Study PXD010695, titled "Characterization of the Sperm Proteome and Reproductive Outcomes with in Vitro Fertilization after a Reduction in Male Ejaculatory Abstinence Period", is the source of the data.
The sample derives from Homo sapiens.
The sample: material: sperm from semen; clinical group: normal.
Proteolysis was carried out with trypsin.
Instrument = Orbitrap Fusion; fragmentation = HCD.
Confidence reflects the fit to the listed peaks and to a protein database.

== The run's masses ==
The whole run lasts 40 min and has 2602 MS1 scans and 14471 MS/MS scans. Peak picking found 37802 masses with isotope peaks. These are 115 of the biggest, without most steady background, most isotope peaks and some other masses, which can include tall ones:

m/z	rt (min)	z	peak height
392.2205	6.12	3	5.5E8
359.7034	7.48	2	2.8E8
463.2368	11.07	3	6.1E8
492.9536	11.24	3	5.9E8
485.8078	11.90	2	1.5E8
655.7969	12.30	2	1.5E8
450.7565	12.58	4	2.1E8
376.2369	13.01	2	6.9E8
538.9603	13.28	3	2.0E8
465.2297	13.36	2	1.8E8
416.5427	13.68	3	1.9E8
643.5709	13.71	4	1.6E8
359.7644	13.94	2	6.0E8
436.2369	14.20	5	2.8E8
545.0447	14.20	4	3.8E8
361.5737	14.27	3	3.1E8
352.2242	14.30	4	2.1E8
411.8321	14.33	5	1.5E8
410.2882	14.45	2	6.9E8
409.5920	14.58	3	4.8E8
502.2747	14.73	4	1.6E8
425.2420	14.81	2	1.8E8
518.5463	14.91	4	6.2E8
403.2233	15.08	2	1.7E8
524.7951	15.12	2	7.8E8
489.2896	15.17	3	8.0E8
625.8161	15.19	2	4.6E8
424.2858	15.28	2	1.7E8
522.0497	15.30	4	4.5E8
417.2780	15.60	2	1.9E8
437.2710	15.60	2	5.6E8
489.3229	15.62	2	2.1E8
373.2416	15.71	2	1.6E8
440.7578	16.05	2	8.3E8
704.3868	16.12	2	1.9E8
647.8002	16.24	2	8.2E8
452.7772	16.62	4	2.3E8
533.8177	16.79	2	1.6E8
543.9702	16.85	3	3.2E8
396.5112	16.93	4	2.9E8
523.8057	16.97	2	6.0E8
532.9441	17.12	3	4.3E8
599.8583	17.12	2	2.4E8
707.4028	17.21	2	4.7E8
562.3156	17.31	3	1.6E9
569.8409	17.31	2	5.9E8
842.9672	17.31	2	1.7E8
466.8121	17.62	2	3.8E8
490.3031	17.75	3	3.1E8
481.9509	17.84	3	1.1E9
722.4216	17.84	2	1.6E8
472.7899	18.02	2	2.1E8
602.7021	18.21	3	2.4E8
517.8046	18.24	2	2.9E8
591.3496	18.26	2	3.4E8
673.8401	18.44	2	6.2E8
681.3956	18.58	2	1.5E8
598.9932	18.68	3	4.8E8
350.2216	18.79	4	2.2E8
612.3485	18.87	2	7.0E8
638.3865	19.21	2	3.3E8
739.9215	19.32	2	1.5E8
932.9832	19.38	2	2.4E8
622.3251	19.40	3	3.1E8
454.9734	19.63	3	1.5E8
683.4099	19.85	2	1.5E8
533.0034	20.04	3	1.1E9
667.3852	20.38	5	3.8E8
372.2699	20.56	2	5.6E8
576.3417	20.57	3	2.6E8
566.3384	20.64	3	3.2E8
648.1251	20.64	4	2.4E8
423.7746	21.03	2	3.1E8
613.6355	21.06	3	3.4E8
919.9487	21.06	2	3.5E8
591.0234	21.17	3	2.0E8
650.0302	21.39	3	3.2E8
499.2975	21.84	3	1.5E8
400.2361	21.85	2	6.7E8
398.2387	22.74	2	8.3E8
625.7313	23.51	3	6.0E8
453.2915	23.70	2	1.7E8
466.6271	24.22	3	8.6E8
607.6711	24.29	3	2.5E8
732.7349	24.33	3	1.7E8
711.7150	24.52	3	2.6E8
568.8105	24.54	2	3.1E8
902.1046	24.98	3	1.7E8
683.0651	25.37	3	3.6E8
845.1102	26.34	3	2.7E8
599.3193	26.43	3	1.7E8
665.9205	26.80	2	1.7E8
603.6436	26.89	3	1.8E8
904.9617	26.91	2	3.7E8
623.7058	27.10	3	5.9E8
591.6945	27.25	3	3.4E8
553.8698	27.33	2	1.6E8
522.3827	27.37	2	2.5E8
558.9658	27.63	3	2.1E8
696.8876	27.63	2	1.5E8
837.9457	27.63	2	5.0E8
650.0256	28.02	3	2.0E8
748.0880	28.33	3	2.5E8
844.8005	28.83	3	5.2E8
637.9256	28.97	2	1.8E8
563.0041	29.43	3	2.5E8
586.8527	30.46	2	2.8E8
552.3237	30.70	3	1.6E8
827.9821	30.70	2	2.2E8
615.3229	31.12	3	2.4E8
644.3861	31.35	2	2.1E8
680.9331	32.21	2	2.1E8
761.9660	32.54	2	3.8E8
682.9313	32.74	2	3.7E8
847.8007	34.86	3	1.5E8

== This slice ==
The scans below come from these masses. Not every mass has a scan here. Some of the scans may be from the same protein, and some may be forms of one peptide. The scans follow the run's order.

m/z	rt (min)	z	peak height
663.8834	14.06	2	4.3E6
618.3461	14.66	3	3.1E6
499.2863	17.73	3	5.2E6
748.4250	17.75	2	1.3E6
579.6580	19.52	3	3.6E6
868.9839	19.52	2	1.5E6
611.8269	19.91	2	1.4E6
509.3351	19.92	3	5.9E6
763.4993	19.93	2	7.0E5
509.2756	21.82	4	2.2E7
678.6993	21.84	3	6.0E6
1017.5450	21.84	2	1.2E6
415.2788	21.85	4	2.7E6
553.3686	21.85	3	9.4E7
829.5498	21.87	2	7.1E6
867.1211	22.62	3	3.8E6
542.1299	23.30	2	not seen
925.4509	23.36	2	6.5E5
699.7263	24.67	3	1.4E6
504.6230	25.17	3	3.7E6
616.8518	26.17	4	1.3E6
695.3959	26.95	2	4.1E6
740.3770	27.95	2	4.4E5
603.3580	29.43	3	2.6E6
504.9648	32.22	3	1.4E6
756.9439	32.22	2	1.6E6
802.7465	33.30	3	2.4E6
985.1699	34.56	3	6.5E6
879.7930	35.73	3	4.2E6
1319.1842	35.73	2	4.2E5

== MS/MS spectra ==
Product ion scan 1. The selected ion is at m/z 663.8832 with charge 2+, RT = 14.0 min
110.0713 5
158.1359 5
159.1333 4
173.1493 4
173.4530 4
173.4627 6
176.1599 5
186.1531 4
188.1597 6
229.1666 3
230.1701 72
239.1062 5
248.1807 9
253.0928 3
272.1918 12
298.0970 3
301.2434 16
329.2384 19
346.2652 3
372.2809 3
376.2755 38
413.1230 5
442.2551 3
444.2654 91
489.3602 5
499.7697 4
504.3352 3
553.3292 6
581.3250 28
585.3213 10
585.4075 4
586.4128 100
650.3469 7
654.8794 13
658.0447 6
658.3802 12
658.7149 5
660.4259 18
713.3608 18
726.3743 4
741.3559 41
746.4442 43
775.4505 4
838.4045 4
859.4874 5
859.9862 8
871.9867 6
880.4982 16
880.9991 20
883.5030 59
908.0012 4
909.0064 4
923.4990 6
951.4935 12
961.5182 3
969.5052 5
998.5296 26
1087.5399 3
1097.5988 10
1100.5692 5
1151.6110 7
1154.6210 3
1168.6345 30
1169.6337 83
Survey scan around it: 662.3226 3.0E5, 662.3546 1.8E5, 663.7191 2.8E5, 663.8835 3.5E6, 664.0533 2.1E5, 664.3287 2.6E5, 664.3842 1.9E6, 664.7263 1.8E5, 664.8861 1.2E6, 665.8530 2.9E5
Matched peaks: 586.4128 is y(3) | 444.2654 is b(2) | 230.1701 is whole tag | 883.5030 is y(5) | 746.4442 is y(4) | 741.3559 is b(4) | 376.2755 is y(1) | 581.3250 is b(3) | 998.5296 is y(6) | 329.2384 is b(1) | 713.3608 is a(4) | 301.2434 is a(1) | 654.8794 is prec-18(2+) | 951.4935 is b(6) | 553.3292 is a(3) | 923.4990 is a(6) | 489.3602 is y(2) | 110.0713 is H immonium | 413.1230 is int DHC[Carbamidomethyl] | 499.7697 is y(6)(2+) | 838.4045 is b(5) | 253.0928 is int DH | 298.0970 is int HC[Carbamidomethyl] | 442.2551 is y(5)(2+)
Putative peptide: [TMT6plex]-VDHC[Carbamidomethyl]PIK[TMT6plex]
Assignment confidence: very strong, 99%
Protein: Peptidyl-prolyl cis-trans isomerase FKBP2 (FKBP2, P26885)

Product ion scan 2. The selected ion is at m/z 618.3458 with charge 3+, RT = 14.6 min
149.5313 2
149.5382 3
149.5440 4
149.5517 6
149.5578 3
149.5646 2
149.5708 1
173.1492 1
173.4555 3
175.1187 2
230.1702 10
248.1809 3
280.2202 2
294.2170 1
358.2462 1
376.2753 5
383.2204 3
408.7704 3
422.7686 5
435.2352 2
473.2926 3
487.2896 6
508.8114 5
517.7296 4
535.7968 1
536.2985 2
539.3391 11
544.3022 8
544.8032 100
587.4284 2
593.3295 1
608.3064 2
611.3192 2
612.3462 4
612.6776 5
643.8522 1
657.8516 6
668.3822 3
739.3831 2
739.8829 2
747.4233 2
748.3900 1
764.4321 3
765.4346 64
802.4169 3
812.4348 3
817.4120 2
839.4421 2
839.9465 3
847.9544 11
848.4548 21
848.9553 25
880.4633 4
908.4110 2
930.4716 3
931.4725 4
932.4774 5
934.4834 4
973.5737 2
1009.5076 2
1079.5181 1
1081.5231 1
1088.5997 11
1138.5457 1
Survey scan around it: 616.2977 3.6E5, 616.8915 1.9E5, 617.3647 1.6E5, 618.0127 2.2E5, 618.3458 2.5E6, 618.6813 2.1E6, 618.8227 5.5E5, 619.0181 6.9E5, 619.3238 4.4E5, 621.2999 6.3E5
Matched peaks: 544.8032 is b(5)(2+) | 765.4346 is y(4) | 1088.5997 is b(5) | 539.3391 is y(2) | 230.1702 is whole tag | 657.8516 is b(7)(2+) | 487.2896 is b(4)(2+) | 376.2753 is y(1) | 612.6776 is prec-17(3+) | 422.7686 is b(3)(2+) | 612.3462 is prec-18(3+) | 880.4633 is y(5) | 668.3822 is y(3) | 383.2204 is y(4)(2+) | 739.8829 is b(8)(2+)+i | 739.3831 is b(8)(2+) | 1009.5076 is y(6) | 973.5737 is b(4) | 536.2985 is b(5)-18(2+)+i | 747.4233 is y(4)-18 | 587.4284 is b(1) | 535.7968 is b(5)-18(2+) | 1138.5457 is y(7) | 593.3295 is b(6)(2+) | 294.2170 is b(1)(2+) | 358.2462 is b(2)(2+)
Putative peptide: [TMT6plex]-K[TMT6plex]QEEDPEYK[TMT6plex]
Assignment confidence: very strong, 99%
Protein: Protein FAM161A (FAM161A, Q3B820)

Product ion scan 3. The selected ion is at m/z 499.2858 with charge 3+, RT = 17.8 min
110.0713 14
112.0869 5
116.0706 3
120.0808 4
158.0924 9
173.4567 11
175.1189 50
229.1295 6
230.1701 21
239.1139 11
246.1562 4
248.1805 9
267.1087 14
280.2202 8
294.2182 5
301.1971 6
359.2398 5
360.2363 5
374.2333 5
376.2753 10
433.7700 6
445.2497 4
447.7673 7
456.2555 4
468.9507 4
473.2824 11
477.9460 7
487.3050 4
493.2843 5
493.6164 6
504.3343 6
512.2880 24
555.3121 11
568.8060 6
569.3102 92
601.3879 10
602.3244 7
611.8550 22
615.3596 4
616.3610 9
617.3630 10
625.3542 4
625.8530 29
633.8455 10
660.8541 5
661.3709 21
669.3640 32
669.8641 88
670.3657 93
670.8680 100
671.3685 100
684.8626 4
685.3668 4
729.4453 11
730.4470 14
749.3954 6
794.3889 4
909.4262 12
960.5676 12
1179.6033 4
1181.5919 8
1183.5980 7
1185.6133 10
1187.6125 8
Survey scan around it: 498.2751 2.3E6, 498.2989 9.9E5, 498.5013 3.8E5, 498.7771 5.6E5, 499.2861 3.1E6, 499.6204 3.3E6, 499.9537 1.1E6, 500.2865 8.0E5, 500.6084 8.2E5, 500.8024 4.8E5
Matched peaks: 569.3102 is b(5)(2+) | 175.1189 is y(1) | 625.8530 is b(6)(2+) | 512.2880 is b(4)(2+) | 661.3709 is b(7)(2+) | 230.1701 is whole tag | 909.4262 is y(7) | 729.4453 is b(2)-18 | 473.2824 is y(4) | 158.0924 is y(1)-17 | 447.7673 is b(3)(2+) | 602.3244 is y(5) | 493.6164 is prec-17(3+) | 229.1295 is y(2)-17 | 749.3954 is y(6) | 374.2333 is b(2)(2+) | 294.2182 is b(1)(2+) | 493.2843 is prec-18(3+) | 359.2398 is y(3) | 112.0869 is R-17 immonium | 456.2555 is y(4)-17 | 246.1562 is y(2) | 120.0808 is F immonium
Putative peptide: [TMT6plex]-K[TMT6plex]C[Carbamidomethyl]FENIAR
Assignment confidence: very strong, 99%
Protein: Dynein axonemal heavy chain 1 (DNAH1, Q9P2D7)

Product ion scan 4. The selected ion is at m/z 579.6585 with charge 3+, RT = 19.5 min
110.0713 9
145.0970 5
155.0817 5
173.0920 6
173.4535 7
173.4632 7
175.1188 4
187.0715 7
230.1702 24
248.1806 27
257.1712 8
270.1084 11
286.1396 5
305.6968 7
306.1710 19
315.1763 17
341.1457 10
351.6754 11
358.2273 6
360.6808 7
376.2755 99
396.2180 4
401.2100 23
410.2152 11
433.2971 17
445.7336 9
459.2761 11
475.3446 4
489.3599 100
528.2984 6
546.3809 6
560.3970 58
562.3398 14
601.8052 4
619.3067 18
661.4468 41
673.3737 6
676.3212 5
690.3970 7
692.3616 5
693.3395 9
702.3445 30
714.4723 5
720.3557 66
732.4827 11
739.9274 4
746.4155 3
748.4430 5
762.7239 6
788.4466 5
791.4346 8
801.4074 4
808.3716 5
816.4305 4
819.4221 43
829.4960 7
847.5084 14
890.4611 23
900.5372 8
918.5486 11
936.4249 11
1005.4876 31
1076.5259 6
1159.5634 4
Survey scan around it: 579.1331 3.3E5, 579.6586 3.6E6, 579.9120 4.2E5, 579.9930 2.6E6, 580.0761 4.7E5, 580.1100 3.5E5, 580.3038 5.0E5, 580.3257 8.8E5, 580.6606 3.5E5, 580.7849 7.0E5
Matched peaks: 489.3599 is y(2) | 376.2755 is y(1) | 720.3557 is b(4) | 560.3970 is y(3) | 819.4221 is b(5) | 661.4468 is y(4) | 1005.4876 is b(7) | 702.3445 is b(4)-18 | 230.1702 is whole tag | 890.4611 is b(6) | 619.3067 is b(3) | 847.5084 is y(6) | 918.5486 is y(7) | 732.4827 is y(5) | 459.2761 is b(2) | 900.5372 is y(7)-18 | 829.4960 is y(6)-18 | 187.0715 is int AD | 1076.5259 is b(8) | 173.0920 is int AT | 358.2273 is b(1) | 692.3616 is a(4) | 714.4723 is y(5)-18 | 145.0970 is int AT-28 | 286.1396 is int VAD | 155.0817 is int AT-18 | 801.4074 is b(5)-18 | 1159.5634 is b(9)-18
Putative peptide: [TMT6plex]-QTC[Carbamidomethyl]TVADATAIK[TMT6plex]
Assignment confidence: very strong, 99%
Protein: EF-hand calcium-binding domain-containing protein 3 (EFCAB3, Q8N7B9)

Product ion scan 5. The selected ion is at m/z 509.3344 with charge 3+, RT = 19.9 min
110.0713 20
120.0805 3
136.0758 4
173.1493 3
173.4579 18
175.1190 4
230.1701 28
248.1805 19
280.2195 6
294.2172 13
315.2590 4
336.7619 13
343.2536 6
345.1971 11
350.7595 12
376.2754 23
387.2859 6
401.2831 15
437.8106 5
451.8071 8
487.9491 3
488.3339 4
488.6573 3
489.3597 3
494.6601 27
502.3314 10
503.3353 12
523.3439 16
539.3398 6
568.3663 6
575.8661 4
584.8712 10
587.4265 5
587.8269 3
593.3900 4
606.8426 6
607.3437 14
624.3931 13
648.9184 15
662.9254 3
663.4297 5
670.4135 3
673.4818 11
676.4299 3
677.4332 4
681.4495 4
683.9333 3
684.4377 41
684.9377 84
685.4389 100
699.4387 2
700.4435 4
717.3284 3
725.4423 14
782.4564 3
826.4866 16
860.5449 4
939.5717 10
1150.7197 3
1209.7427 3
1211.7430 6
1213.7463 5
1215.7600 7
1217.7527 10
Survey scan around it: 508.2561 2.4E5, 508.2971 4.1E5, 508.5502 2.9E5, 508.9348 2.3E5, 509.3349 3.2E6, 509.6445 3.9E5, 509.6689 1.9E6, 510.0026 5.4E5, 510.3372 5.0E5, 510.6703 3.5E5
Matched peaks: 230.1701 is whole tag | 376.2754 is y(1) | 826.4866 is y(5) | 523.3439 is y(2) | 401.2831 is b(3)(2+) | 725.4423 is y(4) | 294.2172 is b(1)(2+) | 624.3931 is y(3) | 503.3353 is prec-18(3+) | 350.7595 is b(2)(2+) | 502.3314 is b(5)(2+) | 939.5717 is y(6) | 451.8071 is b(4)(2+) | 587.4265 is b(1) | 575.8661 is b(6)(2+) | 120.0805 is F immonium | 1150.7197 is b(6)
Putative peptide: [TMT6plex]-K[TMT6plex]ITTTFK[TMT6plex]
Assignment confidence: very strong, 99%
Protein: Dynein axonemal heavy chain 1 (DNAH1, Q9P2D7)

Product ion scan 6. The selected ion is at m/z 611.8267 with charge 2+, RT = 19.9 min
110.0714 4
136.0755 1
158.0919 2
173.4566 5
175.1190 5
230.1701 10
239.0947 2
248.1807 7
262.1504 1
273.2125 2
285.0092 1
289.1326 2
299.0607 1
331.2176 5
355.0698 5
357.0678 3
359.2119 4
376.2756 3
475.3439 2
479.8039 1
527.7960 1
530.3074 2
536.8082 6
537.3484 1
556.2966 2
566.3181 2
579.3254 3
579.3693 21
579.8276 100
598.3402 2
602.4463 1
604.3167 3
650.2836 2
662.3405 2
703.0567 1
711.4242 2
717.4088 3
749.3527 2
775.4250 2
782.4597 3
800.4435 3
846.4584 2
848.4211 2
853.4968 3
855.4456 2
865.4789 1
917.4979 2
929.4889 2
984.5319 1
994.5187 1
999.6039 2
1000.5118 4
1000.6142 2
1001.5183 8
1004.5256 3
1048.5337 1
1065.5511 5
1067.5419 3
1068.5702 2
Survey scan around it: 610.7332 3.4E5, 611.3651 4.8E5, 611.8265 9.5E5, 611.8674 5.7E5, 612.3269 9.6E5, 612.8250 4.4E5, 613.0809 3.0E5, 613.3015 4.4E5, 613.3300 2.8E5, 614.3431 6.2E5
Matched peaks: 579.8276 is prec-64(2+) | 230.1701 is whole tag | 175.1190 is y(1) | 331.2176 is a(1) | 359.2119 is b(1) | 782.4597 is b(6)-64 | 800.4435 is y(8)-64 | 853.4968 is b(7)-64 | 717.4088 is y(7) | 289.1326 is y(2)-17 | 711.4242 is b(5)-64 | 598.3402 is b(4)-64 | 662.3405 is b(4) | 775.4250 is b(5) | 917.4979 is b(7) | 158.0919 is y(1)-17 | 846.4584 is b(6) | 1048.5337 is b(8)
Putative peptide: [TMT6plex]-EM[Oxidation]GVIAAMR
Assignment confidence: strong, 90%
Protein: Cold shock domain-containing protein E1 (CSDE1, O75534)

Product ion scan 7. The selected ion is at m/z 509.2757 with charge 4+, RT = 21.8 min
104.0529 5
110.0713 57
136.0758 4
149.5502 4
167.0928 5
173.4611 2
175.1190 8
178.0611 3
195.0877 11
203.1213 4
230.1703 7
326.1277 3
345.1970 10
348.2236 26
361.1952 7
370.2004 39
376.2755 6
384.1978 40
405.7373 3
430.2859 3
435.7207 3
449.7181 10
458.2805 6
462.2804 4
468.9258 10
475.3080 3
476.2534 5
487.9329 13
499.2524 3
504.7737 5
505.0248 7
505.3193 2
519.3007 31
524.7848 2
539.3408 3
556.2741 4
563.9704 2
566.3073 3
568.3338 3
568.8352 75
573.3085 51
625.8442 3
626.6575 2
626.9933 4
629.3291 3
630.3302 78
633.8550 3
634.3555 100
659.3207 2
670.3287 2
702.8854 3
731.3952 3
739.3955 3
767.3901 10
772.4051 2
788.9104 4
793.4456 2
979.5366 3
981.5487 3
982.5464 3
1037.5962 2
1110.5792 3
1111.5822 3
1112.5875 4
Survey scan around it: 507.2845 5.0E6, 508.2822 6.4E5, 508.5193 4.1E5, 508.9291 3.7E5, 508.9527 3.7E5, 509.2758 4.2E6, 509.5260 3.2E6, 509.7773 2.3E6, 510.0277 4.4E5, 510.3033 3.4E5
Matched peaks: 634.3555 is y(8)(2+) | 630.3302 is b(4) | 568.8352 is y(7)(2+) | 110.0713 is H immonium | 573.3085 is b(3) | 384.1978 is b(5)(2+) | 519.3007 is y(6)(2+) | 348.2236 is y(3)(2+) | 487.9329 is y(10)(3+) | 195.0877 is int GH | 767.3901 is b(5) | 449.7181 is b(6)(2+) | 345.1970 is b(1) | 468.9258 is y(9)(3+) | 175.1190 is y(1) | 505.0248 is prec-17(4+) | 230.1703 is whole tag | 458.2805 is b(2) | 167.0928 is int GH-28 | 504.7737 is prec-18(4+) | 104.0529 is M immonium | 462.2804 is y(5)(2+) | 556.2741 is b(8)(2+) | 136.0758 is Y immonium | 788.9104 is y(11)(2+) | 731.3952 is y(10)(2+) | 702.8854 is y(9)(2+) | 739.3955 is a(5) | 405.7373 is y(4)(2+) | 326.1277 is int GHM | 499.2524 is b(7)(2+) | 625.8442 is y(8)-17(2+) | 430.2859 is a(2) | 566.3073 is b(11)(3+) | 563.9704 is y(12)(3+) | 1037.5962 is y(6) | 793.4456 is y(4)-17 | 670.3287 is b(10)(2+)
Putative peptide: [TMT6plex]-DIDGHMVNLDK[TMT6plex]YR
Assignment confidence: very strong, 99%
Protein: Phospholipid hydroperoxide glutathione peroxidase GPX4 (GPX4, P36969)

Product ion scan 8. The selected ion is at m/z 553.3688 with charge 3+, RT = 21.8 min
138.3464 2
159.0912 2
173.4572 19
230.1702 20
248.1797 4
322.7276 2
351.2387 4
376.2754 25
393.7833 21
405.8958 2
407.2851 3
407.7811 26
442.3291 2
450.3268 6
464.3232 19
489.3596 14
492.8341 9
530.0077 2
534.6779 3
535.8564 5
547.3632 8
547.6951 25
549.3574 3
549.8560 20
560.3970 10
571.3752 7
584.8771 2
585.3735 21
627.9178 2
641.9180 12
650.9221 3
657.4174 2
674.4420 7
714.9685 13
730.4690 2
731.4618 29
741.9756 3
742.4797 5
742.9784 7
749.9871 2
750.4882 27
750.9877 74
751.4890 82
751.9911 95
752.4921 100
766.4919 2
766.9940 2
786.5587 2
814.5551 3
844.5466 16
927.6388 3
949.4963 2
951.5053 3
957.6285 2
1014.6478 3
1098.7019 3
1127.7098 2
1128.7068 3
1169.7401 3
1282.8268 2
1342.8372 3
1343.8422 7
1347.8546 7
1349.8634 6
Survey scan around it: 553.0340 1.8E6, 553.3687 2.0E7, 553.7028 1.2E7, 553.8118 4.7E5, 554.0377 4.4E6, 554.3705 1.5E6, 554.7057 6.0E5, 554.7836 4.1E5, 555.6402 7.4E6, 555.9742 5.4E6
Matched peaks: 731.4618 is y(5) | 407.7811 is b(4)(2+) | 376.2754 is y(1) | 547.6951 is prec-17(3+) | 585.3735 is b(8)(2+) | 549.8560 is b(7)(2+) | 230.1702 is whole tag | 464.3232 is b(5)(2+) | 844.5466 is y(6) | 489.3596 is y(2) | 641.9180 is b(9)(2+) | 560.3970 is y(3) | 492.8341 is b(6)(2+) | 547.3632 is prec-18(3+) | 674.4420 is y(4) | 351.2387 is b(3)(2+) | 1014.6478 is y(8) | 814.5551 is b(4) | 927.6388 is b(5) | 1098.7019 is b(7) | 1169.7401 is b(8) | 1282.8268 is b(9) | 957.6285 is y(7) | 322.7276 is b(2)(2+) | 786.5587 is a(4) | 657.4174 is y(4)-17
Putative peptide: [TMT6plex]-GK[TMT6plex]GILGNAIK[TMT6plex]
Assignment confidence: very strong, 99%
Protein: Phospholipid hydroperoxide glutathione peroxidase GPX4 (GPX4, P36969)

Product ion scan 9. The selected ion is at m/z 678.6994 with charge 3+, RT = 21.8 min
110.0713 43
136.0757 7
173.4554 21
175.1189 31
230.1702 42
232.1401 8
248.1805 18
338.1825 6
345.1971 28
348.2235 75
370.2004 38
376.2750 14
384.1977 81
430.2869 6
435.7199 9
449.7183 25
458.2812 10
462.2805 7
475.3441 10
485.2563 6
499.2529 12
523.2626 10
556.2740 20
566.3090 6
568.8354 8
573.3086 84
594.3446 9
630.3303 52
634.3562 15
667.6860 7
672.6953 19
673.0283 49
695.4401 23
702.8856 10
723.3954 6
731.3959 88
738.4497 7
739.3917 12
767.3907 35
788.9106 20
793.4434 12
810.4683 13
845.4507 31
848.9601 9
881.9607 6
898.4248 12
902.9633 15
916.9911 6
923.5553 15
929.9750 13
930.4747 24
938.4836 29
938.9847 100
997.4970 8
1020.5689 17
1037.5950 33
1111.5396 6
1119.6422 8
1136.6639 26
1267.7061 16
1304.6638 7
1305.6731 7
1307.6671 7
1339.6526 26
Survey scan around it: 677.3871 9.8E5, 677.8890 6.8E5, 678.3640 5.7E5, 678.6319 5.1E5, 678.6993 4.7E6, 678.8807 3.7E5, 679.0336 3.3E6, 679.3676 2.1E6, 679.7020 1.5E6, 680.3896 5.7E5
Same neutral mass as scan 7, at another charge and at about the same time. Recurring here: that scan's y(3)(2+), y(5)(2+), y(6), y(7)(2+), y(8)(2+), y(9)(2+), y(10)(2+) and y(11)(2+).
Matched peaks: 731.3959 is y(10)(2+) | 573.3086 is b(3) | 384.1977 is b(5)(2+) | 348.2235 is y(3)(2+) | 630.3303 is b(4) | 673.0283 is prec-17(3+) | 110.0713 is H immonium | 230.1702 is whole tag | 767.3907 is b(5) | 1037.5950 is y(6) | 845.4507 is y(12)(2+) | 175.1189 is y(1) | 345.1971 is b(1) | 1136.6639 is y(7) | 1339.6526 is b(10) | 449.7183 is b(6)(2+) | 695.4401 is y(3) | 556.2740 is b(8)(2+) | 788.9106 is y(11)(2+) | 672.6953 is prec-18(3+) | 1020.5689 is y(6)-17 | 1267.7061 is y(8) | 634.3562 is y(8)(2+) | 923.5553 is y(5) | 810.4683 is y(4) | 793.4434 is y(4)-17 | 739.3917 is a(5) | 898.4248 is b(6) | 499.2529 is b(7)(2+) | 458.2812 is b(2) | 702.8856 is y(9)(2+) | 848.9601 is b(11)(2+) | 1119.6422 is y(7)-17 | 568.8354 is y(7)(2+) | 997.4970 is b(7) | 462.2805 is y(5)(2+) | 136.0757 is Y immonium | 1111.5396 is b(8) | 338.1825 is y(2) | 430.2869 is a(2)
Putative peptide: [TMT6plex]-DIDGHMVNLDK[TMT6plex]YR
Assignment confidence: very strong, 99%
Protein: Phospholipid hydroperoxide glutathione peroxidase GPX4 (GPX4, P36969)

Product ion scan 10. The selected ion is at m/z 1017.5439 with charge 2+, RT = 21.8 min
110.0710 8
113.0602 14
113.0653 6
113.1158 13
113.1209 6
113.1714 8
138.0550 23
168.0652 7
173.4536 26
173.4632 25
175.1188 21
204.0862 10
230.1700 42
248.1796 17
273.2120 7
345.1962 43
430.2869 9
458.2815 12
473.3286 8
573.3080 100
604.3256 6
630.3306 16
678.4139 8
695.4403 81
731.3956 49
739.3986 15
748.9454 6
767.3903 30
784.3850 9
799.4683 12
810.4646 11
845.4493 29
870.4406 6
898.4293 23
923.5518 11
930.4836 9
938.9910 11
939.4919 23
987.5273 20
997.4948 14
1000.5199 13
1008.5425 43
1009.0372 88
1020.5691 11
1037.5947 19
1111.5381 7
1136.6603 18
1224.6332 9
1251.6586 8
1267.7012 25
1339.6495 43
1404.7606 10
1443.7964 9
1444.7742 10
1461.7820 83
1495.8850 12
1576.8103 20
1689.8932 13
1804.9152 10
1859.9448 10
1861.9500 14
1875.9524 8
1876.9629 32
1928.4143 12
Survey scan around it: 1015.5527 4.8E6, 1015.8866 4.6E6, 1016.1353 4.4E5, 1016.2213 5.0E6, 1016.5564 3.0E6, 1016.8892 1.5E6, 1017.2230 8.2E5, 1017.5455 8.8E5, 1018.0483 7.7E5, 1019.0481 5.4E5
The same neutral mass as scan 7, at another charge and at about the same time. The peaks in common include scan 7's b(1), b(2), b(3), b(4), b(5), y(1), y(6) and y(10)(2+).
Matched peaks: 573.3080 is b(3) | 1009.0372 is prec-17(2+) | 1461.7820 is y(10) | 695.4403 is y(3) | 731.3956 is y(10)(2+) | 1339.6495 is b(10) | 1008.5425 is prec-18(2+) | 345.1962 is b(1) | 230.1700 is whole tag | 767.3903 is b(5) | 845.4493 is y(12)(2+) | 1267.7012 is y(8) | 898.4293 is b(6) | 175.1188 is y(1) | 1576.8103 is y(11) | 1037.5947 is y(6) | 1136.6603 is y(7) | 630.3306 is b(4) | 997.4948 is b(7) | 1689.8932 is y(12) | 458.2815 is b(2) | 923.5518 is y(5) | 810.4646 is y(4) | 1020.5691 is y(6)-17 | 1404.7606 is y(9) | 930.4836 is b(12)(2+) | 1224.6332 is b(9) | 430.2869 is a(2) | 110.0710 is H immonium | 678.4139 is y(3)-17 | 1111.5381 is b(8)
Putative peptide: [TMT6plex]-DIDGHMVNLDK[TMT6plex]YR
Assignment confidence: very strong, 99%
Protein: Phospholipid hydroperoxide glutathione peroxidase GPX4 (GPX4, P36969)

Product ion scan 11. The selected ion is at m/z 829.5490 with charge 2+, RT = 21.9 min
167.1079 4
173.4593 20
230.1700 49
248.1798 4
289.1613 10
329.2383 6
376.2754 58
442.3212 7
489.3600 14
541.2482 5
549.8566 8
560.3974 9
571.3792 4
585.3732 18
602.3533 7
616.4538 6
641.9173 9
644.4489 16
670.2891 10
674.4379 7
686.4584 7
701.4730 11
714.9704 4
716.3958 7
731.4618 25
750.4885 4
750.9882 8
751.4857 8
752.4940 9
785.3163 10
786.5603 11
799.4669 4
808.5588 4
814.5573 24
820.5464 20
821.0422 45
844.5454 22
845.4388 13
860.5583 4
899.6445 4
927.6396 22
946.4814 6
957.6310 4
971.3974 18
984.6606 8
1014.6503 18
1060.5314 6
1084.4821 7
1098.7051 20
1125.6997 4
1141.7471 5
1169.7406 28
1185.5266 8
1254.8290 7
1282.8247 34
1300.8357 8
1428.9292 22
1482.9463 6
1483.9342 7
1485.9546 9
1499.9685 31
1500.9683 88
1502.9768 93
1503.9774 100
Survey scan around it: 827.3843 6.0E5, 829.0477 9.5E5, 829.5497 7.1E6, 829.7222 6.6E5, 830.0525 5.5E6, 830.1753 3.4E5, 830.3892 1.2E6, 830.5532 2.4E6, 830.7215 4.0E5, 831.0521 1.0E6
The same neutral mass as scan 8, in a different charge state and at about the same time. Shared peaks include scan 8's y(1), y(2), y(3), y(4), y(5), y(6), y(7) and y(8).
Matched peaks: 376.2754 is y(1) | 230.1700 is whole tag | 821.0422 is prec-17(2+) | 1282.8247 is b(9) | 1169.7406 is b(8) | 731.4618 is y(5) | 814.5573 is b(4) | 844.5454 is y(6) | 927.6396 is b(5) | 820.5464 is prec-18(2+) | 1098.7051 is b(7) | 585.3732 is b(8)(2+) | 1014.6503 is y(8) | 644.4489 is b(2) | 489.3600 is y(2) | 701.4730 is b(3) | 786.5603 is a(4) | 560.3974 is y(3) | 641.9173 is b(9)(2+) | 984.6606 is b(6) | 549.8566 is b(7)(2+) | 674.4379 is y(4) | 1254.8290 is a(9) | 686.4584 is y(9)(2+) | 616.4538 is a(2) | 1141.7471 is a(8) | 957.6310 is y(7) | 899.6445 is a(5)
Putative peptide: [TMT6plex]-GK[TMT6plex]GILGNAIK[TMT6plex]
Assignment confidence: very strong, 99%
Protein: Phospholipid hydroperoxide glutathione peroxidase GPX4 (GPX4, P36969)

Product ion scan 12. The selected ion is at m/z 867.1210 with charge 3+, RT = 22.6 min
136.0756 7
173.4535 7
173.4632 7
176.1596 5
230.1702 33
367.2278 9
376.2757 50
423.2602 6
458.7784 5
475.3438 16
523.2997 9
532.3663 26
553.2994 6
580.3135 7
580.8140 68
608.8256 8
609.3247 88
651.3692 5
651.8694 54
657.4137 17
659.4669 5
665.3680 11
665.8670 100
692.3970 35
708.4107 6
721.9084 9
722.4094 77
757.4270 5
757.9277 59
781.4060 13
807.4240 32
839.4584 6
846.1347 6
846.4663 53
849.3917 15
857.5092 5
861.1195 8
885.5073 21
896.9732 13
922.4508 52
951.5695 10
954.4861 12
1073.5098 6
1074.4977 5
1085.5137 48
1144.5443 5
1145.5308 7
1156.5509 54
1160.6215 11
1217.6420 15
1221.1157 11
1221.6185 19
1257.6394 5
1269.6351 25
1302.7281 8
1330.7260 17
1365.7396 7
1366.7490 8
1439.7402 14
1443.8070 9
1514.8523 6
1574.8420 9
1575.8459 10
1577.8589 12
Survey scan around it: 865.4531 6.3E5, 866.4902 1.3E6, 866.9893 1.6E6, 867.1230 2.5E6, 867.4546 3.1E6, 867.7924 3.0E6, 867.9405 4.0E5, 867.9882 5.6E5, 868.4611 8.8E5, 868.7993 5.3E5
Matched peaks: 665.8670 is b(8)(2+) | 609.3247 is b(7)(2+) | 722.4094 is b(9)(2+) | 580.8140 is b(6)(2+) | 757.9277 is b(10)(2+) | 1156.5509 is y(8) | 922.4508 is y(6) | 376.2757 is y(1) | 1085.5137 is y(7) | 692.3970 is y(4) | 230.1702 is whole tag | 807.4240 is y(5) | 532.3663 is y(3) | 1269.6351 is y(9) | 1330.7260 is b(8) | 475.3438 is y(2) | 1217.6420 is b(7) | 1439.7402 is y(11) | 896.9732 is b(12)(2+) | 954.4861 is b(13)(2+) | 1160.6215 is b(6) | 1443.8070 is b(9) | 523.2997 is b(5)(2+) | 1302.7281 is a(8) | 861.1195 is prec-18(3+) | 136.0756 is Y immonium | 1514.8523 is b(10) | 423.2602 is b(3)(2+) | 839.4584 is b(11)(2+) | 458.7784 is b(4)(2+)
Putative peptide: [TMT6plex]-EK[TMT6plex]EAEDGIIAYDDC[Carbamidomethyl]GVK[TMT6plex]
Assignment confidence: very strong, 98%
Protein: Cold shock domain-containing protein E1 (CSDE1, O75534)
Further peaks fit a co-eluting peptide: [TMT6plex]-HGEIDYEAIVK[TMT6plex] (2+, m/z 866.49): 659.4669 is y(4) | 781.4060 is b(5) | 951.5695 is y(6) | 1073.5098 is b(7) | 1144.5443 is b(8) | 1257.6394 is b(9) | 1365.7396 is y(10)

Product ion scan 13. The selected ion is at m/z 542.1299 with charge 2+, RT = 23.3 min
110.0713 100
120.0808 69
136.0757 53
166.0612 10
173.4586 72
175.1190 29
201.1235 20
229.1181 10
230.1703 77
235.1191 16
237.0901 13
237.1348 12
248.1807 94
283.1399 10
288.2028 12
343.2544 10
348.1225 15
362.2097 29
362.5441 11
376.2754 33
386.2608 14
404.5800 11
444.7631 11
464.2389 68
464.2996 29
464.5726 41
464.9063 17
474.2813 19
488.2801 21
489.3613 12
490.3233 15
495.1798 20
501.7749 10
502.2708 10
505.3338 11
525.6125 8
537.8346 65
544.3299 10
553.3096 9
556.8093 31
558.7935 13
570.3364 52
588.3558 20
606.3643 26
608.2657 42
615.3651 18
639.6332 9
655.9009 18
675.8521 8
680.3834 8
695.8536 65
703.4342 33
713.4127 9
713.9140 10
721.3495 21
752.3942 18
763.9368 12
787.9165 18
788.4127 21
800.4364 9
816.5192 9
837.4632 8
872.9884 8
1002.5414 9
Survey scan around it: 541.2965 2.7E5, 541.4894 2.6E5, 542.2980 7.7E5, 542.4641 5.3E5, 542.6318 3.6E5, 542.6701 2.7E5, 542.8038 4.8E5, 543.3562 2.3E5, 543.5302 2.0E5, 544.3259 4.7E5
Matched peaks: none
Putative peptide: no reliable match

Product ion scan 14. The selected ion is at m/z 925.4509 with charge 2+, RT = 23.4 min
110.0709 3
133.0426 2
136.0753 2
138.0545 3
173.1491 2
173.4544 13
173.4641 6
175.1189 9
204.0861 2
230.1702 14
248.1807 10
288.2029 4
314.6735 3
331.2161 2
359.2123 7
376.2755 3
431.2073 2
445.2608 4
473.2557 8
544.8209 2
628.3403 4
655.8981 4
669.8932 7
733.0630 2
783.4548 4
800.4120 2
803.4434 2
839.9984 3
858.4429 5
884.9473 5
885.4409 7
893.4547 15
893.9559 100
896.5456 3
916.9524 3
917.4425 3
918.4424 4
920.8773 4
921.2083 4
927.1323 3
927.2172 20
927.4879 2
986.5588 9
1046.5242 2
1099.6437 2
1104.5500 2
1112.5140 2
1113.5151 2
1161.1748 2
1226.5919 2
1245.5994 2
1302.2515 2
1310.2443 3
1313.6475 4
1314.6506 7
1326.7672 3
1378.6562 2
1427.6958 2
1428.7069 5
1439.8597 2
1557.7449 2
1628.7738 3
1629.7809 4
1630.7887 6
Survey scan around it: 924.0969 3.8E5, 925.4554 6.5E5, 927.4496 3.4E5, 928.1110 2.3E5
Matched peaks: 893.4547 is prec-64(2+) | 230.1702 is whole tag | 175.1189 is y(1) | 473.2557 is b(2) | 359.2123 is b(1) | 288.2029 is y(2) | 445.2608 is a(2) | 1313.6475 is y(11)-64 | 1046.5242 is y(8) | 331.2161 is a(1) | 803.4434 is y(6) | 1427.6958 is y(12)-64 | 133.0426 is C(cam) immonium | 431.2073 is y(3)-17
Putative peptide: [TMT6plex]-ENPSM[Oxidation]NEELIC[Carbamidomethyl]LR
Assignment confidence: strong, 90%
Protein: Dynein axonemal heavy chain 1 (DNAH1, Q9P2D7)

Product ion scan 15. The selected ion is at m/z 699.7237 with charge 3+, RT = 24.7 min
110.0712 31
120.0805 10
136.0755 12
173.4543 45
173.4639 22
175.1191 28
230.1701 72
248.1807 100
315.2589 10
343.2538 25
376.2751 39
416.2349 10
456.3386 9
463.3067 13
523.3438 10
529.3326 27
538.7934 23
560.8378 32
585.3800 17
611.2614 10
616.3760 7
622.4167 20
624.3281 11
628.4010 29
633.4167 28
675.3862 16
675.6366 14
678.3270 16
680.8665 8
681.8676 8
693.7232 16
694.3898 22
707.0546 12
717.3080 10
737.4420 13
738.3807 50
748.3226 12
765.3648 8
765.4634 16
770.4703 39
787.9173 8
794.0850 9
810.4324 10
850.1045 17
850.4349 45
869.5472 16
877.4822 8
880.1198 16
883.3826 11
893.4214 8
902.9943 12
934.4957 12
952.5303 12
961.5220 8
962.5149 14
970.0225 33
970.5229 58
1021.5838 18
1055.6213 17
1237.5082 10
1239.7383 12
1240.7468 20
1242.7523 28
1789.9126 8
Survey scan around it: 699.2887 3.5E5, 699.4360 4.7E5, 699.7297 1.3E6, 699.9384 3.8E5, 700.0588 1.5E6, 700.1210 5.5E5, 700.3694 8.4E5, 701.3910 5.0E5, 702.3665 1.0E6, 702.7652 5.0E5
Matched peaks: 230.1701 is whole tag | 738.3807 is b(9)(2+) | 376.2751 is y(1) | 538.7934 is b(5)(2+) | 622.4167 is y(3) | 1021.5838 is y(7) | 693.7232 is prec-18(3+) | 737.4420 is y(4) | 624.3281 is b(7)(2+) | 120.0805 is F immonium | 523.3438 is y(2) | 877.4822 is y(11)(2+) | 680.8665 is b(8)(2+) | 787.9173 is b(10)(2+)
Putative peptide: [TMT6plex]-NMEK[TMT6plex]DNGLDVFK[TMT6plex]
Assignment confidence: very strong, 99%
Protein: Dynein axonemal heavy chain 1 (DNAH1, Q9P2D7)
Further peaks fit a co-eluting peptide: [TMT6plex]-LWVHGLSK[TMT6plex] (2+, m/z 699.44): 463.3067 is y(2) | 529.3326 is b(2) | 628.4010 is b(3) | 633.4167 is y(4) | 765.4634 is b(4) | 770.4703 is y(5) | 1055.6213 is y(7)

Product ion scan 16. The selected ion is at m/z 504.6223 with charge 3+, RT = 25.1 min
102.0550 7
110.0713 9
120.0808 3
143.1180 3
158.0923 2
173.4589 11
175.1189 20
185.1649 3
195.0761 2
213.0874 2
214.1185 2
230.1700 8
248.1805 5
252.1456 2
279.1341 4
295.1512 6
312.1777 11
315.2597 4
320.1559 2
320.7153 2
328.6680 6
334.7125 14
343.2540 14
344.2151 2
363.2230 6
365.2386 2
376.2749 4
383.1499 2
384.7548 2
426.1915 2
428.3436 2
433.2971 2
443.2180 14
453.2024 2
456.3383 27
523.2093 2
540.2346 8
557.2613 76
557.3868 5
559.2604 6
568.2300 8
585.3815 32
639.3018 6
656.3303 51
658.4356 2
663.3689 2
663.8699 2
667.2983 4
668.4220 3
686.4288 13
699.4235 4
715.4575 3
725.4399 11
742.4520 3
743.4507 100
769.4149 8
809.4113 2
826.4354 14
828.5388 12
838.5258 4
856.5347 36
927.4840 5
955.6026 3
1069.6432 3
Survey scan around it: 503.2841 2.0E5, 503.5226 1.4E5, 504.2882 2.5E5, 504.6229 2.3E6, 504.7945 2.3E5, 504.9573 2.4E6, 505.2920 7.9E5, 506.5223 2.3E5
Matched peaks: 743.4507 is b(5) | 557.2613 is y(4) | 656.3303 is y(5) | 856.5347 is b(6) | 585.3815 is b(3) | 456.3383 is b(2) | 175.1189 is y(1) | 443.2180 is y(3) | 343.2540 is b(1) | 826.4354 is y(7) | 686.4288 is b(4) | 828.5388 is a(6) | 312.1777 is y(2) | 725.4399 is b(5)-18 | 110.0713 is H immonium | 769.4149 is y(6) | 540.2346 is y(4)-17 | 230.1700 is whole tag | 102.0550 is E immonium | 328.6680 is y(5)(2+) | 639.3018 is y(5)-17 | 295.1512 is y(2)-17 | 927.4840 is y(8) | 557.3868 is a(3) | 279.1341 is y(4)(2+) | 315.2597 is a(1) | 838.5258 is b(6)-18 | 955.6026 is b(7) | 668.4220 is b(4)-18 | 715.4575 is a(5) | 1069.6432 is b(8) | 428.3436 is a(2) | 214.1185 is int VN | 383.1499 is int NMH | 158.0923 is y(1)-17 | 426.1915 is y(3)-17 | 658.4356 is a(4) | 809.4113 is y(7)-17 | 320.1559 is y(5)-17(2+)
Putative peptide: [TMT6plex]-LLETGLVNMHR
Assignment confidence: very strong, 99%
Protein: Protein MON2 homolog (MON2, Q7Z3U7)

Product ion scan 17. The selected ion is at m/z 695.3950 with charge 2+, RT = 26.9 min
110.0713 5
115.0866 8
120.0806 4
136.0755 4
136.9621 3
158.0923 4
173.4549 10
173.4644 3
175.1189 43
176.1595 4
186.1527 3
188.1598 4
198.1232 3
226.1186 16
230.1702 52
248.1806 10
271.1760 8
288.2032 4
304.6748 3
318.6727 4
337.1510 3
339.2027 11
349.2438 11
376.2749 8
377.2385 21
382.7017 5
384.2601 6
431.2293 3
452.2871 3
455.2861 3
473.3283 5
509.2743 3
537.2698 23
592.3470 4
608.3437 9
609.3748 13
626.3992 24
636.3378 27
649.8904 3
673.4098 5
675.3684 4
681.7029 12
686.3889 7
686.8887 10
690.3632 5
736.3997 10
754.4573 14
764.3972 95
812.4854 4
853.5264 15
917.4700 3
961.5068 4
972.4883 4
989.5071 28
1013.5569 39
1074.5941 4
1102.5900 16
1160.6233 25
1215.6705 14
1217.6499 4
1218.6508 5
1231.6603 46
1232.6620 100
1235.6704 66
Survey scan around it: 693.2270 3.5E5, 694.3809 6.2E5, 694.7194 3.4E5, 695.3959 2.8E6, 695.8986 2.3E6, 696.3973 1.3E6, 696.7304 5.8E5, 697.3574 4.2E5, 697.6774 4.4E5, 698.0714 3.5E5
Matched peaks: 764.3972 is b(4) | 230.1702 is whole tag | 175.1189 is y(1) | 1013.5569 is y(8) | 989.5071 is b(6) | 636.3378 is b(3) | 626.3992 is y(5) | 537.2698 is b(2) | 377.2385 is b(1) | 226.1186 is int QP | 1102.5900 is b(7) | 853.5264 is y(7) | 754.4573 is y(6) | 1215.6705 is b(8) | 609.3748 is y(5)-17 | 339.2027 is int PQL | 349.2438 is a(1) | 686.8887 is prec-17(2+) | 736.3997 is a(4) | 608.3437 is a(3) | 271.1760 is y(2)-17 | 686.3889 is prec-18(2+) | 384.2601 is y(3)-17 | 288.2032 is y(2) | 120.0806 is F immonium | 961.5068 is a(6) | 158.0923 is y(1)-17 | 1074.5941 is a(7) | 972.4883 is b(6)-17 | 509.2743 is a(2) | 198.1232 is int QP-28 | 452.2871 is int PQLL
Putative peptide: [TMT6plex]-FC[Carbamidomethyl]VQPQLLR
Assignment confidence: very strong, 99%
Protein: Protein MON2 homolog (MON2, Q7Z3U7)

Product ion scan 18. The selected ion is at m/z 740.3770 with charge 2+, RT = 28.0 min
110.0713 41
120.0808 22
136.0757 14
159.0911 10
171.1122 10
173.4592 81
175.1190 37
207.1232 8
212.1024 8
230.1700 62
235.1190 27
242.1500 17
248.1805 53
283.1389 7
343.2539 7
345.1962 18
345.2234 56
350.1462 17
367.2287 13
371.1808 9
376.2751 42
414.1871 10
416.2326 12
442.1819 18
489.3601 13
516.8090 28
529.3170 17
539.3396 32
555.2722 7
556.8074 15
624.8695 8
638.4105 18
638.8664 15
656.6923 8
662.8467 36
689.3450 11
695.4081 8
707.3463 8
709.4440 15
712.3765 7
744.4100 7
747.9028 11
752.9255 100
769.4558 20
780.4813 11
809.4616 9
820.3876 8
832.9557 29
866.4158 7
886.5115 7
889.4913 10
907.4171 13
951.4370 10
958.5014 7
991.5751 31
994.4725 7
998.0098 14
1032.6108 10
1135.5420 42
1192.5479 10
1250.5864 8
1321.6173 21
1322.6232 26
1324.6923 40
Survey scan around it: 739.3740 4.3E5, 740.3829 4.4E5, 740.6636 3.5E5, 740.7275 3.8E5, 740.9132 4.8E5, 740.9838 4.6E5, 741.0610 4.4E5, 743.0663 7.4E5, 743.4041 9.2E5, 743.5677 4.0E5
Matched peaks: 230.1700 is whole tag | 345.2234 is y(3) | 175.1190 is y(1) | 345.1962 is b(1) | 529.3170 is b(3) | 907.4171 is b(6) | 416.2326 is b(2) | 689.3450 is b(4) | 951.4370 is y(8) | 1192.5479 is b(9) | 820.3876 is b(5)
Putative peptide: [TMT6plex]-DAIC[Carbamidomethyl]MSLDGLR
Assignment confidence: very strong, 99%
Protein: Brefeldin A-inhibited guanine nucleotide-exchange protein 3 (ARFGEF3, Q5TH69)

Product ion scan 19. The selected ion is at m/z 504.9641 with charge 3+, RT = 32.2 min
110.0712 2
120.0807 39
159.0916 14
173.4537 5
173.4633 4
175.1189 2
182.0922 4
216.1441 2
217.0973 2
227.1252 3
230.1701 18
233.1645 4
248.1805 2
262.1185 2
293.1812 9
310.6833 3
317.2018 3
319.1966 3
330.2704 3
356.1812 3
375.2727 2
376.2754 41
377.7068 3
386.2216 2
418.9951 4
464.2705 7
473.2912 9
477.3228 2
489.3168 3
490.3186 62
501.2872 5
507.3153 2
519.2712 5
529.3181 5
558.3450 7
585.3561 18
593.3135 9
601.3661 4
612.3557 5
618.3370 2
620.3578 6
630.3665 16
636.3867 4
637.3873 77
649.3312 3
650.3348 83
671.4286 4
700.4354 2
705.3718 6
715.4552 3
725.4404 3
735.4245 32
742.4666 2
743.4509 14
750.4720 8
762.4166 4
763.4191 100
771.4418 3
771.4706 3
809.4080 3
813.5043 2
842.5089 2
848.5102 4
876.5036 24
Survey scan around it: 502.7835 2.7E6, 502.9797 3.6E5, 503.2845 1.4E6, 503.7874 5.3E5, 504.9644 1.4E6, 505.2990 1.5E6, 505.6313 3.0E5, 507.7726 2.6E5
Matched peaks: 763.4191 is b(5) | 650.3348 is b(4) | 637.3873 is y(3) | 490.3186 is y(2) | 376.2754 is y(1) | 120.0807 is F immonium | 735.4245 is a(5) | 876.5036 is b(6) | 230.1701 is whole tag | 593.3135 is b(3) | 473.2912 is y(2)-17 | 750.4720 is y(4) | 464.2705 is b(2) | 620.3578 is y(3)-17 | 848.5102 is a(6) | 319.1966 is y(3)(2+) | 310.6833 is y(3)-17(2+) | 317.2018 is b(1) | 262.1185 is int FN
Putative peptide: [TMT6plex]-SFEGLIFNK[TMT6plex]
Assignment confidence: very strong, 99%
Protein: Isoform 2 of Tumor protein D55 (TPD52L3, Q96J77-2)

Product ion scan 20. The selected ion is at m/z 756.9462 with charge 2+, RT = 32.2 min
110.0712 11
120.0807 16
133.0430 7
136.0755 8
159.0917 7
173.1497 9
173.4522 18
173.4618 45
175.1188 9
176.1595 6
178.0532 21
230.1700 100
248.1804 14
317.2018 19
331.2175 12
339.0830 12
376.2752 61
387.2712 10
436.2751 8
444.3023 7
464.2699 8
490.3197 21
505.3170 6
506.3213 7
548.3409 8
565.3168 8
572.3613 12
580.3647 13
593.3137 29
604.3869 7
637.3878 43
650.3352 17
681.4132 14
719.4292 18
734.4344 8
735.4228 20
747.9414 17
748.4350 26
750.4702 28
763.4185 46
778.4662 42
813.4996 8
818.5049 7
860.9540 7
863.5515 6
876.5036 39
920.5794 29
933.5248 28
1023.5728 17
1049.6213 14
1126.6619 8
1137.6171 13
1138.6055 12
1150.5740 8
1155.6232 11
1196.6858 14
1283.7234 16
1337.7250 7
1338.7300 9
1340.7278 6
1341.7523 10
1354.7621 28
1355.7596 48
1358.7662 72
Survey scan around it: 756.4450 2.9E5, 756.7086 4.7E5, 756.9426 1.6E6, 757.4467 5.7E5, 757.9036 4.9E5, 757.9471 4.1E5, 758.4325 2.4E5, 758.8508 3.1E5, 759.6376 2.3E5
The same neutral mass as scan 19, at another charge and at about the same time. The peaks in common include that scan's b(3), b(4), b(5), b(6), y(1), y(2), y(3) and y(4).
Matched peaks: 230.1700 is whole tag | 376.2752 is y(1) | 763.4185 is b(5) | 637.3878 is y(3) | 876.5036 is b(6) | 593.3137 is b(3) | 920.5794 is y(6) | 750.4702 is y(4) | 748.4350 is prec-17(2+) | 490.3197 is y(2) | 735.4228 is a(5) | 317.2018 is b(1) | 747.9414 is prec-18(2+) | 650.3352 is b(4) | 1023.5728 is b(7) | 120.0807 is F immonium | 1196.6858 is y(8) | 1049.6213 is y(7) | 1137.6171 is b(8) | 464.2699 is b(2) | 565.3168 is a(3) | 436.2751 is a(2) | 863.5515 is y(5)
Putative peptide: [TMT6plex]-SFEGLIFNK[TMT6plex]
Assignment confidence: very strong, 99%
Protein: Isoform 2 of Tumor protein D55 (TPD52L3, Q96J77-2)

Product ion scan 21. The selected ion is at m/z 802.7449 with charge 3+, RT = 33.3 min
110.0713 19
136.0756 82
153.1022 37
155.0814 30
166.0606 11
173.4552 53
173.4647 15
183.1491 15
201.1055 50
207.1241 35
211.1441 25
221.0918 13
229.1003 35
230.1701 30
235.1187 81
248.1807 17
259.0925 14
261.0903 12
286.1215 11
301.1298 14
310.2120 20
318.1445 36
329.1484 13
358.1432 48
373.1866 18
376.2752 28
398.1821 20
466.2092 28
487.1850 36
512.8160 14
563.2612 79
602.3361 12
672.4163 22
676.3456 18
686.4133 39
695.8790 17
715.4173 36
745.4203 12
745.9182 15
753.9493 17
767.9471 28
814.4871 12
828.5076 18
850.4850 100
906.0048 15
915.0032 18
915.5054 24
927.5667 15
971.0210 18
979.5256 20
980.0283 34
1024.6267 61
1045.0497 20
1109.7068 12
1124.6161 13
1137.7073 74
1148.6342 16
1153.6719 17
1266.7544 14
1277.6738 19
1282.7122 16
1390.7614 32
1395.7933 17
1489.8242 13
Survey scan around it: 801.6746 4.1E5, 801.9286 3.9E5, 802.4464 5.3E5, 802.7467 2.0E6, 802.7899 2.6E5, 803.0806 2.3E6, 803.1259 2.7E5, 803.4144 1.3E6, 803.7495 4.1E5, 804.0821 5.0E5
Matched peaks: 850.4850 is y(12)(2+) | 136.0756 is Y immonium | 563.2612 is y(4) | 358.1432 is int PME | 318.1445 is b(3) | 487.1850 is int PMEE | 715.4173 is int IEK[TMT6plex]D | 980.0283 is y(14)(2+)+i | 1390.7614 is y(9) | 230.1701 is whole tag | 466.2092 is y(3) | 915.5054 is y(13)(2+)+i | 310.2120 is int PLV | 1045.0497 is y(15)(2+) | 979.5256 is y(14)(2+) | 398.1821 is int PHY | 1277.6738 is y(8) | 110.0713 is H immonium | 915.0032 is y(13)(2+) | 971.0210 is b(15)(2+) | 676.3456 is y(5) | 695.8790 is y(9)(2+) | 1148.6342 is y(7) | 745.9182 is y(10)(2+)+i | 906.0048 is y(13)-18(2+) | 329.1484 is y(2) | 221.0918 is b(2) | 1489.8242 is y(10) | 745.4203 is y(10)(2+) | 602.3361 is int EK[TMT6plex]D | 286.1215 is int GPM
Putative peptide: YGPMEEPLVIEK[TMT6plex]DLPHYF
Assignment confidence: very strong, 99%
Protein: Phospholipid hydroperoxide glutathione peroxidase GPX4 (GPX4, P36969)

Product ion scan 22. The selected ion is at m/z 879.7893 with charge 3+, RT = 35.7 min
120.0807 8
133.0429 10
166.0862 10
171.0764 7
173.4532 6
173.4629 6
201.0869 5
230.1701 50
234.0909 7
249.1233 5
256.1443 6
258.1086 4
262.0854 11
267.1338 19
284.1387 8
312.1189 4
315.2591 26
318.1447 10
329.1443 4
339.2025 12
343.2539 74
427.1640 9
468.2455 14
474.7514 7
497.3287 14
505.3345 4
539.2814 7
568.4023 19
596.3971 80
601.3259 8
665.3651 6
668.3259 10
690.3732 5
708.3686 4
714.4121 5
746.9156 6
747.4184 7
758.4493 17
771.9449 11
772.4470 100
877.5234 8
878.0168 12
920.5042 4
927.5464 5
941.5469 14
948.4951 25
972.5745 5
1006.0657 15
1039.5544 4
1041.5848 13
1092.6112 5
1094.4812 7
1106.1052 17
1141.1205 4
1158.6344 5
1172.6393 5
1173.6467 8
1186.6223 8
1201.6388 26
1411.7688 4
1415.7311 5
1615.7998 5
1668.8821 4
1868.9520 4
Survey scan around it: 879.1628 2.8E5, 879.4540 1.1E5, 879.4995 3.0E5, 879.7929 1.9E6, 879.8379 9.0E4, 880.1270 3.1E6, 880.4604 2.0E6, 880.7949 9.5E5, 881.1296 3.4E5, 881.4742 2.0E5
Matched peaks: 772.4470 is b(9)(2+) | 596.3971 is b(4) | 343.2539 is b(1) | 230.1701 is whole tag | 315.2591 is a(1) | 948.4951 is int PWC[Carbamidomethyl]FK[TMT6plex] | 267.1338 is y(2) | 568.4023 is a(4) | 1106.1052 is b(15)(2+) | 1006.0657 is b(13)(2+) | 941.5469 is b(12)(2+) | 497.3287 is b(3) | 468.2455 is int PLQE | 1041.5848 is b(14)(2+) | 339.2025 is int PLQ | 262.0854 is int C[Carbamidomethyl]T | 133.0429 is C(cam) immonium | 166.0862 is y(1) | 668.3259 is int PLQEAE | 427.1640 is y(3) | 877.5234 is b(11)(2+) | 1186.6223 is b(8) | 284.1387 is int PW | 120.0807 is F immonium | 234.0909 is int C[Carbamidomethyl]T-28 | 1094.4812 is y(9) | 539.2814 is int PLQEA | 256.1443 is int PW-28 | 665.3651 is int C[Carbamidomethyl]FK[TMT6plex] | 249.1233 is y(2)-18 | 201.0869 is int EA | 1158.6344 is a(8) | 329.1443 is int QEA | 258.1086 is int QE | 1039.5544 is b(7) | 505.3345 is int FK[TMT6plex]
Putative peptide: [TMT6plex]-IPGVPWC[Carbamidomethyl]FK[TMT6plex]PLQEAEC[Carbamidomethyl]TF
Assignment confidence: very strong, 99%
Protein: Trefoil factor 3 (TFF3, Q07654)

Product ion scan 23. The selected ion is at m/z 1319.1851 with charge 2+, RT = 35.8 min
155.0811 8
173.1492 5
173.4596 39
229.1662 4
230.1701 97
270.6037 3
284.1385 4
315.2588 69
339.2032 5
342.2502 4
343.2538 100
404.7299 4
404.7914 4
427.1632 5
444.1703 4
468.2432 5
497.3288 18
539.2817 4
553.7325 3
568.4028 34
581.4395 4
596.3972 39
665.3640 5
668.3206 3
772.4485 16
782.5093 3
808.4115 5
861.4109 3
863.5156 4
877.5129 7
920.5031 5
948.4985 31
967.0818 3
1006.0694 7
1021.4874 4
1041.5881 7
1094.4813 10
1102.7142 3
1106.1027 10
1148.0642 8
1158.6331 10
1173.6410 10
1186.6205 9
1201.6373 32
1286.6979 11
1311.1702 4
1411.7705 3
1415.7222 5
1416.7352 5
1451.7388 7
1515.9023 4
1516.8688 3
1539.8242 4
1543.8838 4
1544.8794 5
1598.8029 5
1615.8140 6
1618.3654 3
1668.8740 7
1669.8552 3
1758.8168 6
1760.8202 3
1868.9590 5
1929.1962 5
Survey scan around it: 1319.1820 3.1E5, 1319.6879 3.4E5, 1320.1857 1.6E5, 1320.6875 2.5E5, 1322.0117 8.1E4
Same neutral mass as scan 22, at another charge and at about the same time. Shared peaks include that scan's b(8), b(9)(2+), b(11)(2+), b(13)(2+), b(14)(2+), b(15)(2+), y(3) and y(9).
Matched peaks: 343.2538 is b(1) | 230.1701 is whole tag | 315.2588 is a(1) | 596.3972 is b(4) | 568.4028 is a(4) | 948.4985 is int PWC[Carbamidomethyl]FK[TMT6plex] | 497.3288 is b(3) | 772.4485 is b(9)(2+) | 1094.4813 is y(9) | 1106.1027 is b(15)(2+) | 1158.6331 is a(8) | 1186.6205 is b(8) | 155.0811 is int PG | 1148.0642 is y(17)(2+) | 1006.0694 is b(13)(2+) | 1451.7388 is y(10) | 877.5129 is b(11)(2+) | 1041.5881 is b(14)(2+) | 1758.8168 is y(12) | 1598.8029 is y(11) | 1544.8794 is b(9)+i | 665.3640 is int C[Carbamidomethyl]FK[TMT6plex] | 427.1632 is y(3) | 468.2432 is int PLQE | 339.2032 is int PLQ | 284.1385 is int PW | 1543.8838 is b(9) | 1021.4874 is y(14)(2+) | 539.2817 is int PLQEA | 444.1703 is int PWC[Carbamidomethyl] | 668.3206 is int PLQEAE
Putative peptide: [TMT6plex]-IPGVPWC[Carbamidomethyl]FK[TMT6plex]PLQEAEC[Carbamidomethyl]TF
Assignment confidence: very strong, 99%
Protein: Trefoil factor 3 (TFF3, Q07654)

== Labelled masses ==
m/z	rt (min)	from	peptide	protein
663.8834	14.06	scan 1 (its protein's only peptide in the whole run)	[TMT6plex]-VDHC[Carbamidomethyl]PIK[TMT6plex]	FKBP2 (rests on one peptide)
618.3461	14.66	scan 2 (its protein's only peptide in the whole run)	[TMT6plex]-K[TMT6plex]QEEDPEYK[TMT6plex]	FAM161A (rests on one peptide)
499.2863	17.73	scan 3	[TMT6plex]-K[TMT6plex]C[Carbamidomethyl]FENIAR	DNAH1
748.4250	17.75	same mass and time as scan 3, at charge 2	[TMT6plex]-K[TMT6plex]C[Carbamidomethyl]FENIAR	DNAH1
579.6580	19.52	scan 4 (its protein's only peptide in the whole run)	[TMT6plex]-QTC[Carbamidomethyl]TVADATAIK[TMT6plex]	EFCAB3 (rests on one peptide)
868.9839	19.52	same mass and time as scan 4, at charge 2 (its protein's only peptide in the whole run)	[TMT6plex]-QTC[Carbamidomethyl]TVADATAIK[TMT6plex]	EFCAB3 (rests on one peptide)
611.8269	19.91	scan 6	[TMT6plex]-EM[Oxidation]GVIAAMR	CSDE1
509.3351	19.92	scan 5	[TMT6plex]-K[TMT6plex]ITTTFK[TMT6plex]	DNAH1
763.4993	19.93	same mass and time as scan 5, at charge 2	[TMT6plex]-K[TMT6plex]ITTTFK[TMT6plex]	DNAH1
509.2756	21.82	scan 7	[TMT6plex]-DIDGHMVNLDK[TMT6plex]YR	GPX4
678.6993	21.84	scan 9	[TMT6plex]-DIDGHMVNLDK[TMT6plex]YR	GPX4
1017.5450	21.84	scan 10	[TMT6plex]-DIDGHMVNLDK[TMT6plex]YR	GPX4
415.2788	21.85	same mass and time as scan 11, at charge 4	[TMT6plex]-GK[TMT6plex]GILGNAIK[TMT6plex]	GPX4
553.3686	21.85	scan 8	[TMT6plex]-GK[TMT6plex]GILGNAIK[TMT6plex]	GPX4
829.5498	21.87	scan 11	[TMT6plex]-GK[TMT6plex]GILGNAIK[TMT6plex]	GPX4
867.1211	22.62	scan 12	[TMT6plex]-EK[TMT6plex]EAEDGIIAYDDC[Carbamidomethyl]GVK[TMT6plex]	CSDE1
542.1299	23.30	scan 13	not assigned	-
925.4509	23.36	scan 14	[TMT6plex]-ENPSM[Oxidation]NEELIC[Carbamidomethyl]LR	DNAH1
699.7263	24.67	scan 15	[TMT6plex]-NMEK[TMT6plex]DNGLDVFK[TMT6plex]	DNAH1
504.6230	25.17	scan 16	[TMT6plex]-LLETGLVNMHR	MON2
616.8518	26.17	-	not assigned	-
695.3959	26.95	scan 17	[TMT6plex]-FC[Carbamidomethyl]VQPQLLR	MON2
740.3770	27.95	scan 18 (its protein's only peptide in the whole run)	[TMT6plex]-DAIC[Carbamidomethyl]MSLDGLR	ARFGEF3 (rests on one peptide)
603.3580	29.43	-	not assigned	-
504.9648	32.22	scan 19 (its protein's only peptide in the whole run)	[TMT6plex]-SFEGLIFNK[TMT6plex]	TPD52L3 (rests on one peptide)
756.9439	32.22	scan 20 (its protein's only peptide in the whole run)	[TMT6plex]-SFEGLIFNK[TMT6plex]	TPD52L3 (rests on one peptide)
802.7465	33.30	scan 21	YGPMEEPLVIEK[TMT6plex]DLPHYF	GPX4
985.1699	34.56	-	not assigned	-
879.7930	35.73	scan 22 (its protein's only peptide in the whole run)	[TMT6plex]-IPGVPWC[Carbamidomethyl]FK[TMT6plex]PLQEAEC[Carbamidomethyl]TF	TFF3 (rests on one peptide)
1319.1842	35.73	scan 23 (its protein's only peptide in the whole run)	[TMT6plex]-IPGVPWC[Carbamidomethyl]FK[TMT6plex]PLQEAEC[Carbamidomethyl]TF	TFF3 (rests on one peptide)

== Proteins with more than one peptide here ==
- Scans 3, 5, 14 and 15: 4 peptides of Dynein axonemal heavy chain 1 (DNAH1, Q9P2D7). These scans cover residues 1355-1362, 1733-1739, 1771-1783 and 3246-3257 of its 4265 residues.
- Scans 6 and 12: 2 peptides of Cold shock domain-containing protein E1 (CSDE1, O75534). These scans cover residues 349-357 and 451-467 of its 798 residues.
- Scans 7, 8, 9, 10, 11 and 21: 3 peptides of Phospholipid hydroperoxide glutathione peroxidase GPX4 (GPX4, P36969). These scans cover residues 48-60, 153-162 and 180-197 of its 197 residues.
- Scans 16 and 17: 2 peptides of Protein MON2 homolog (MON2, Q7Z3U7). These scans cover residues 362-370 and 798-808 of its 1717 residues.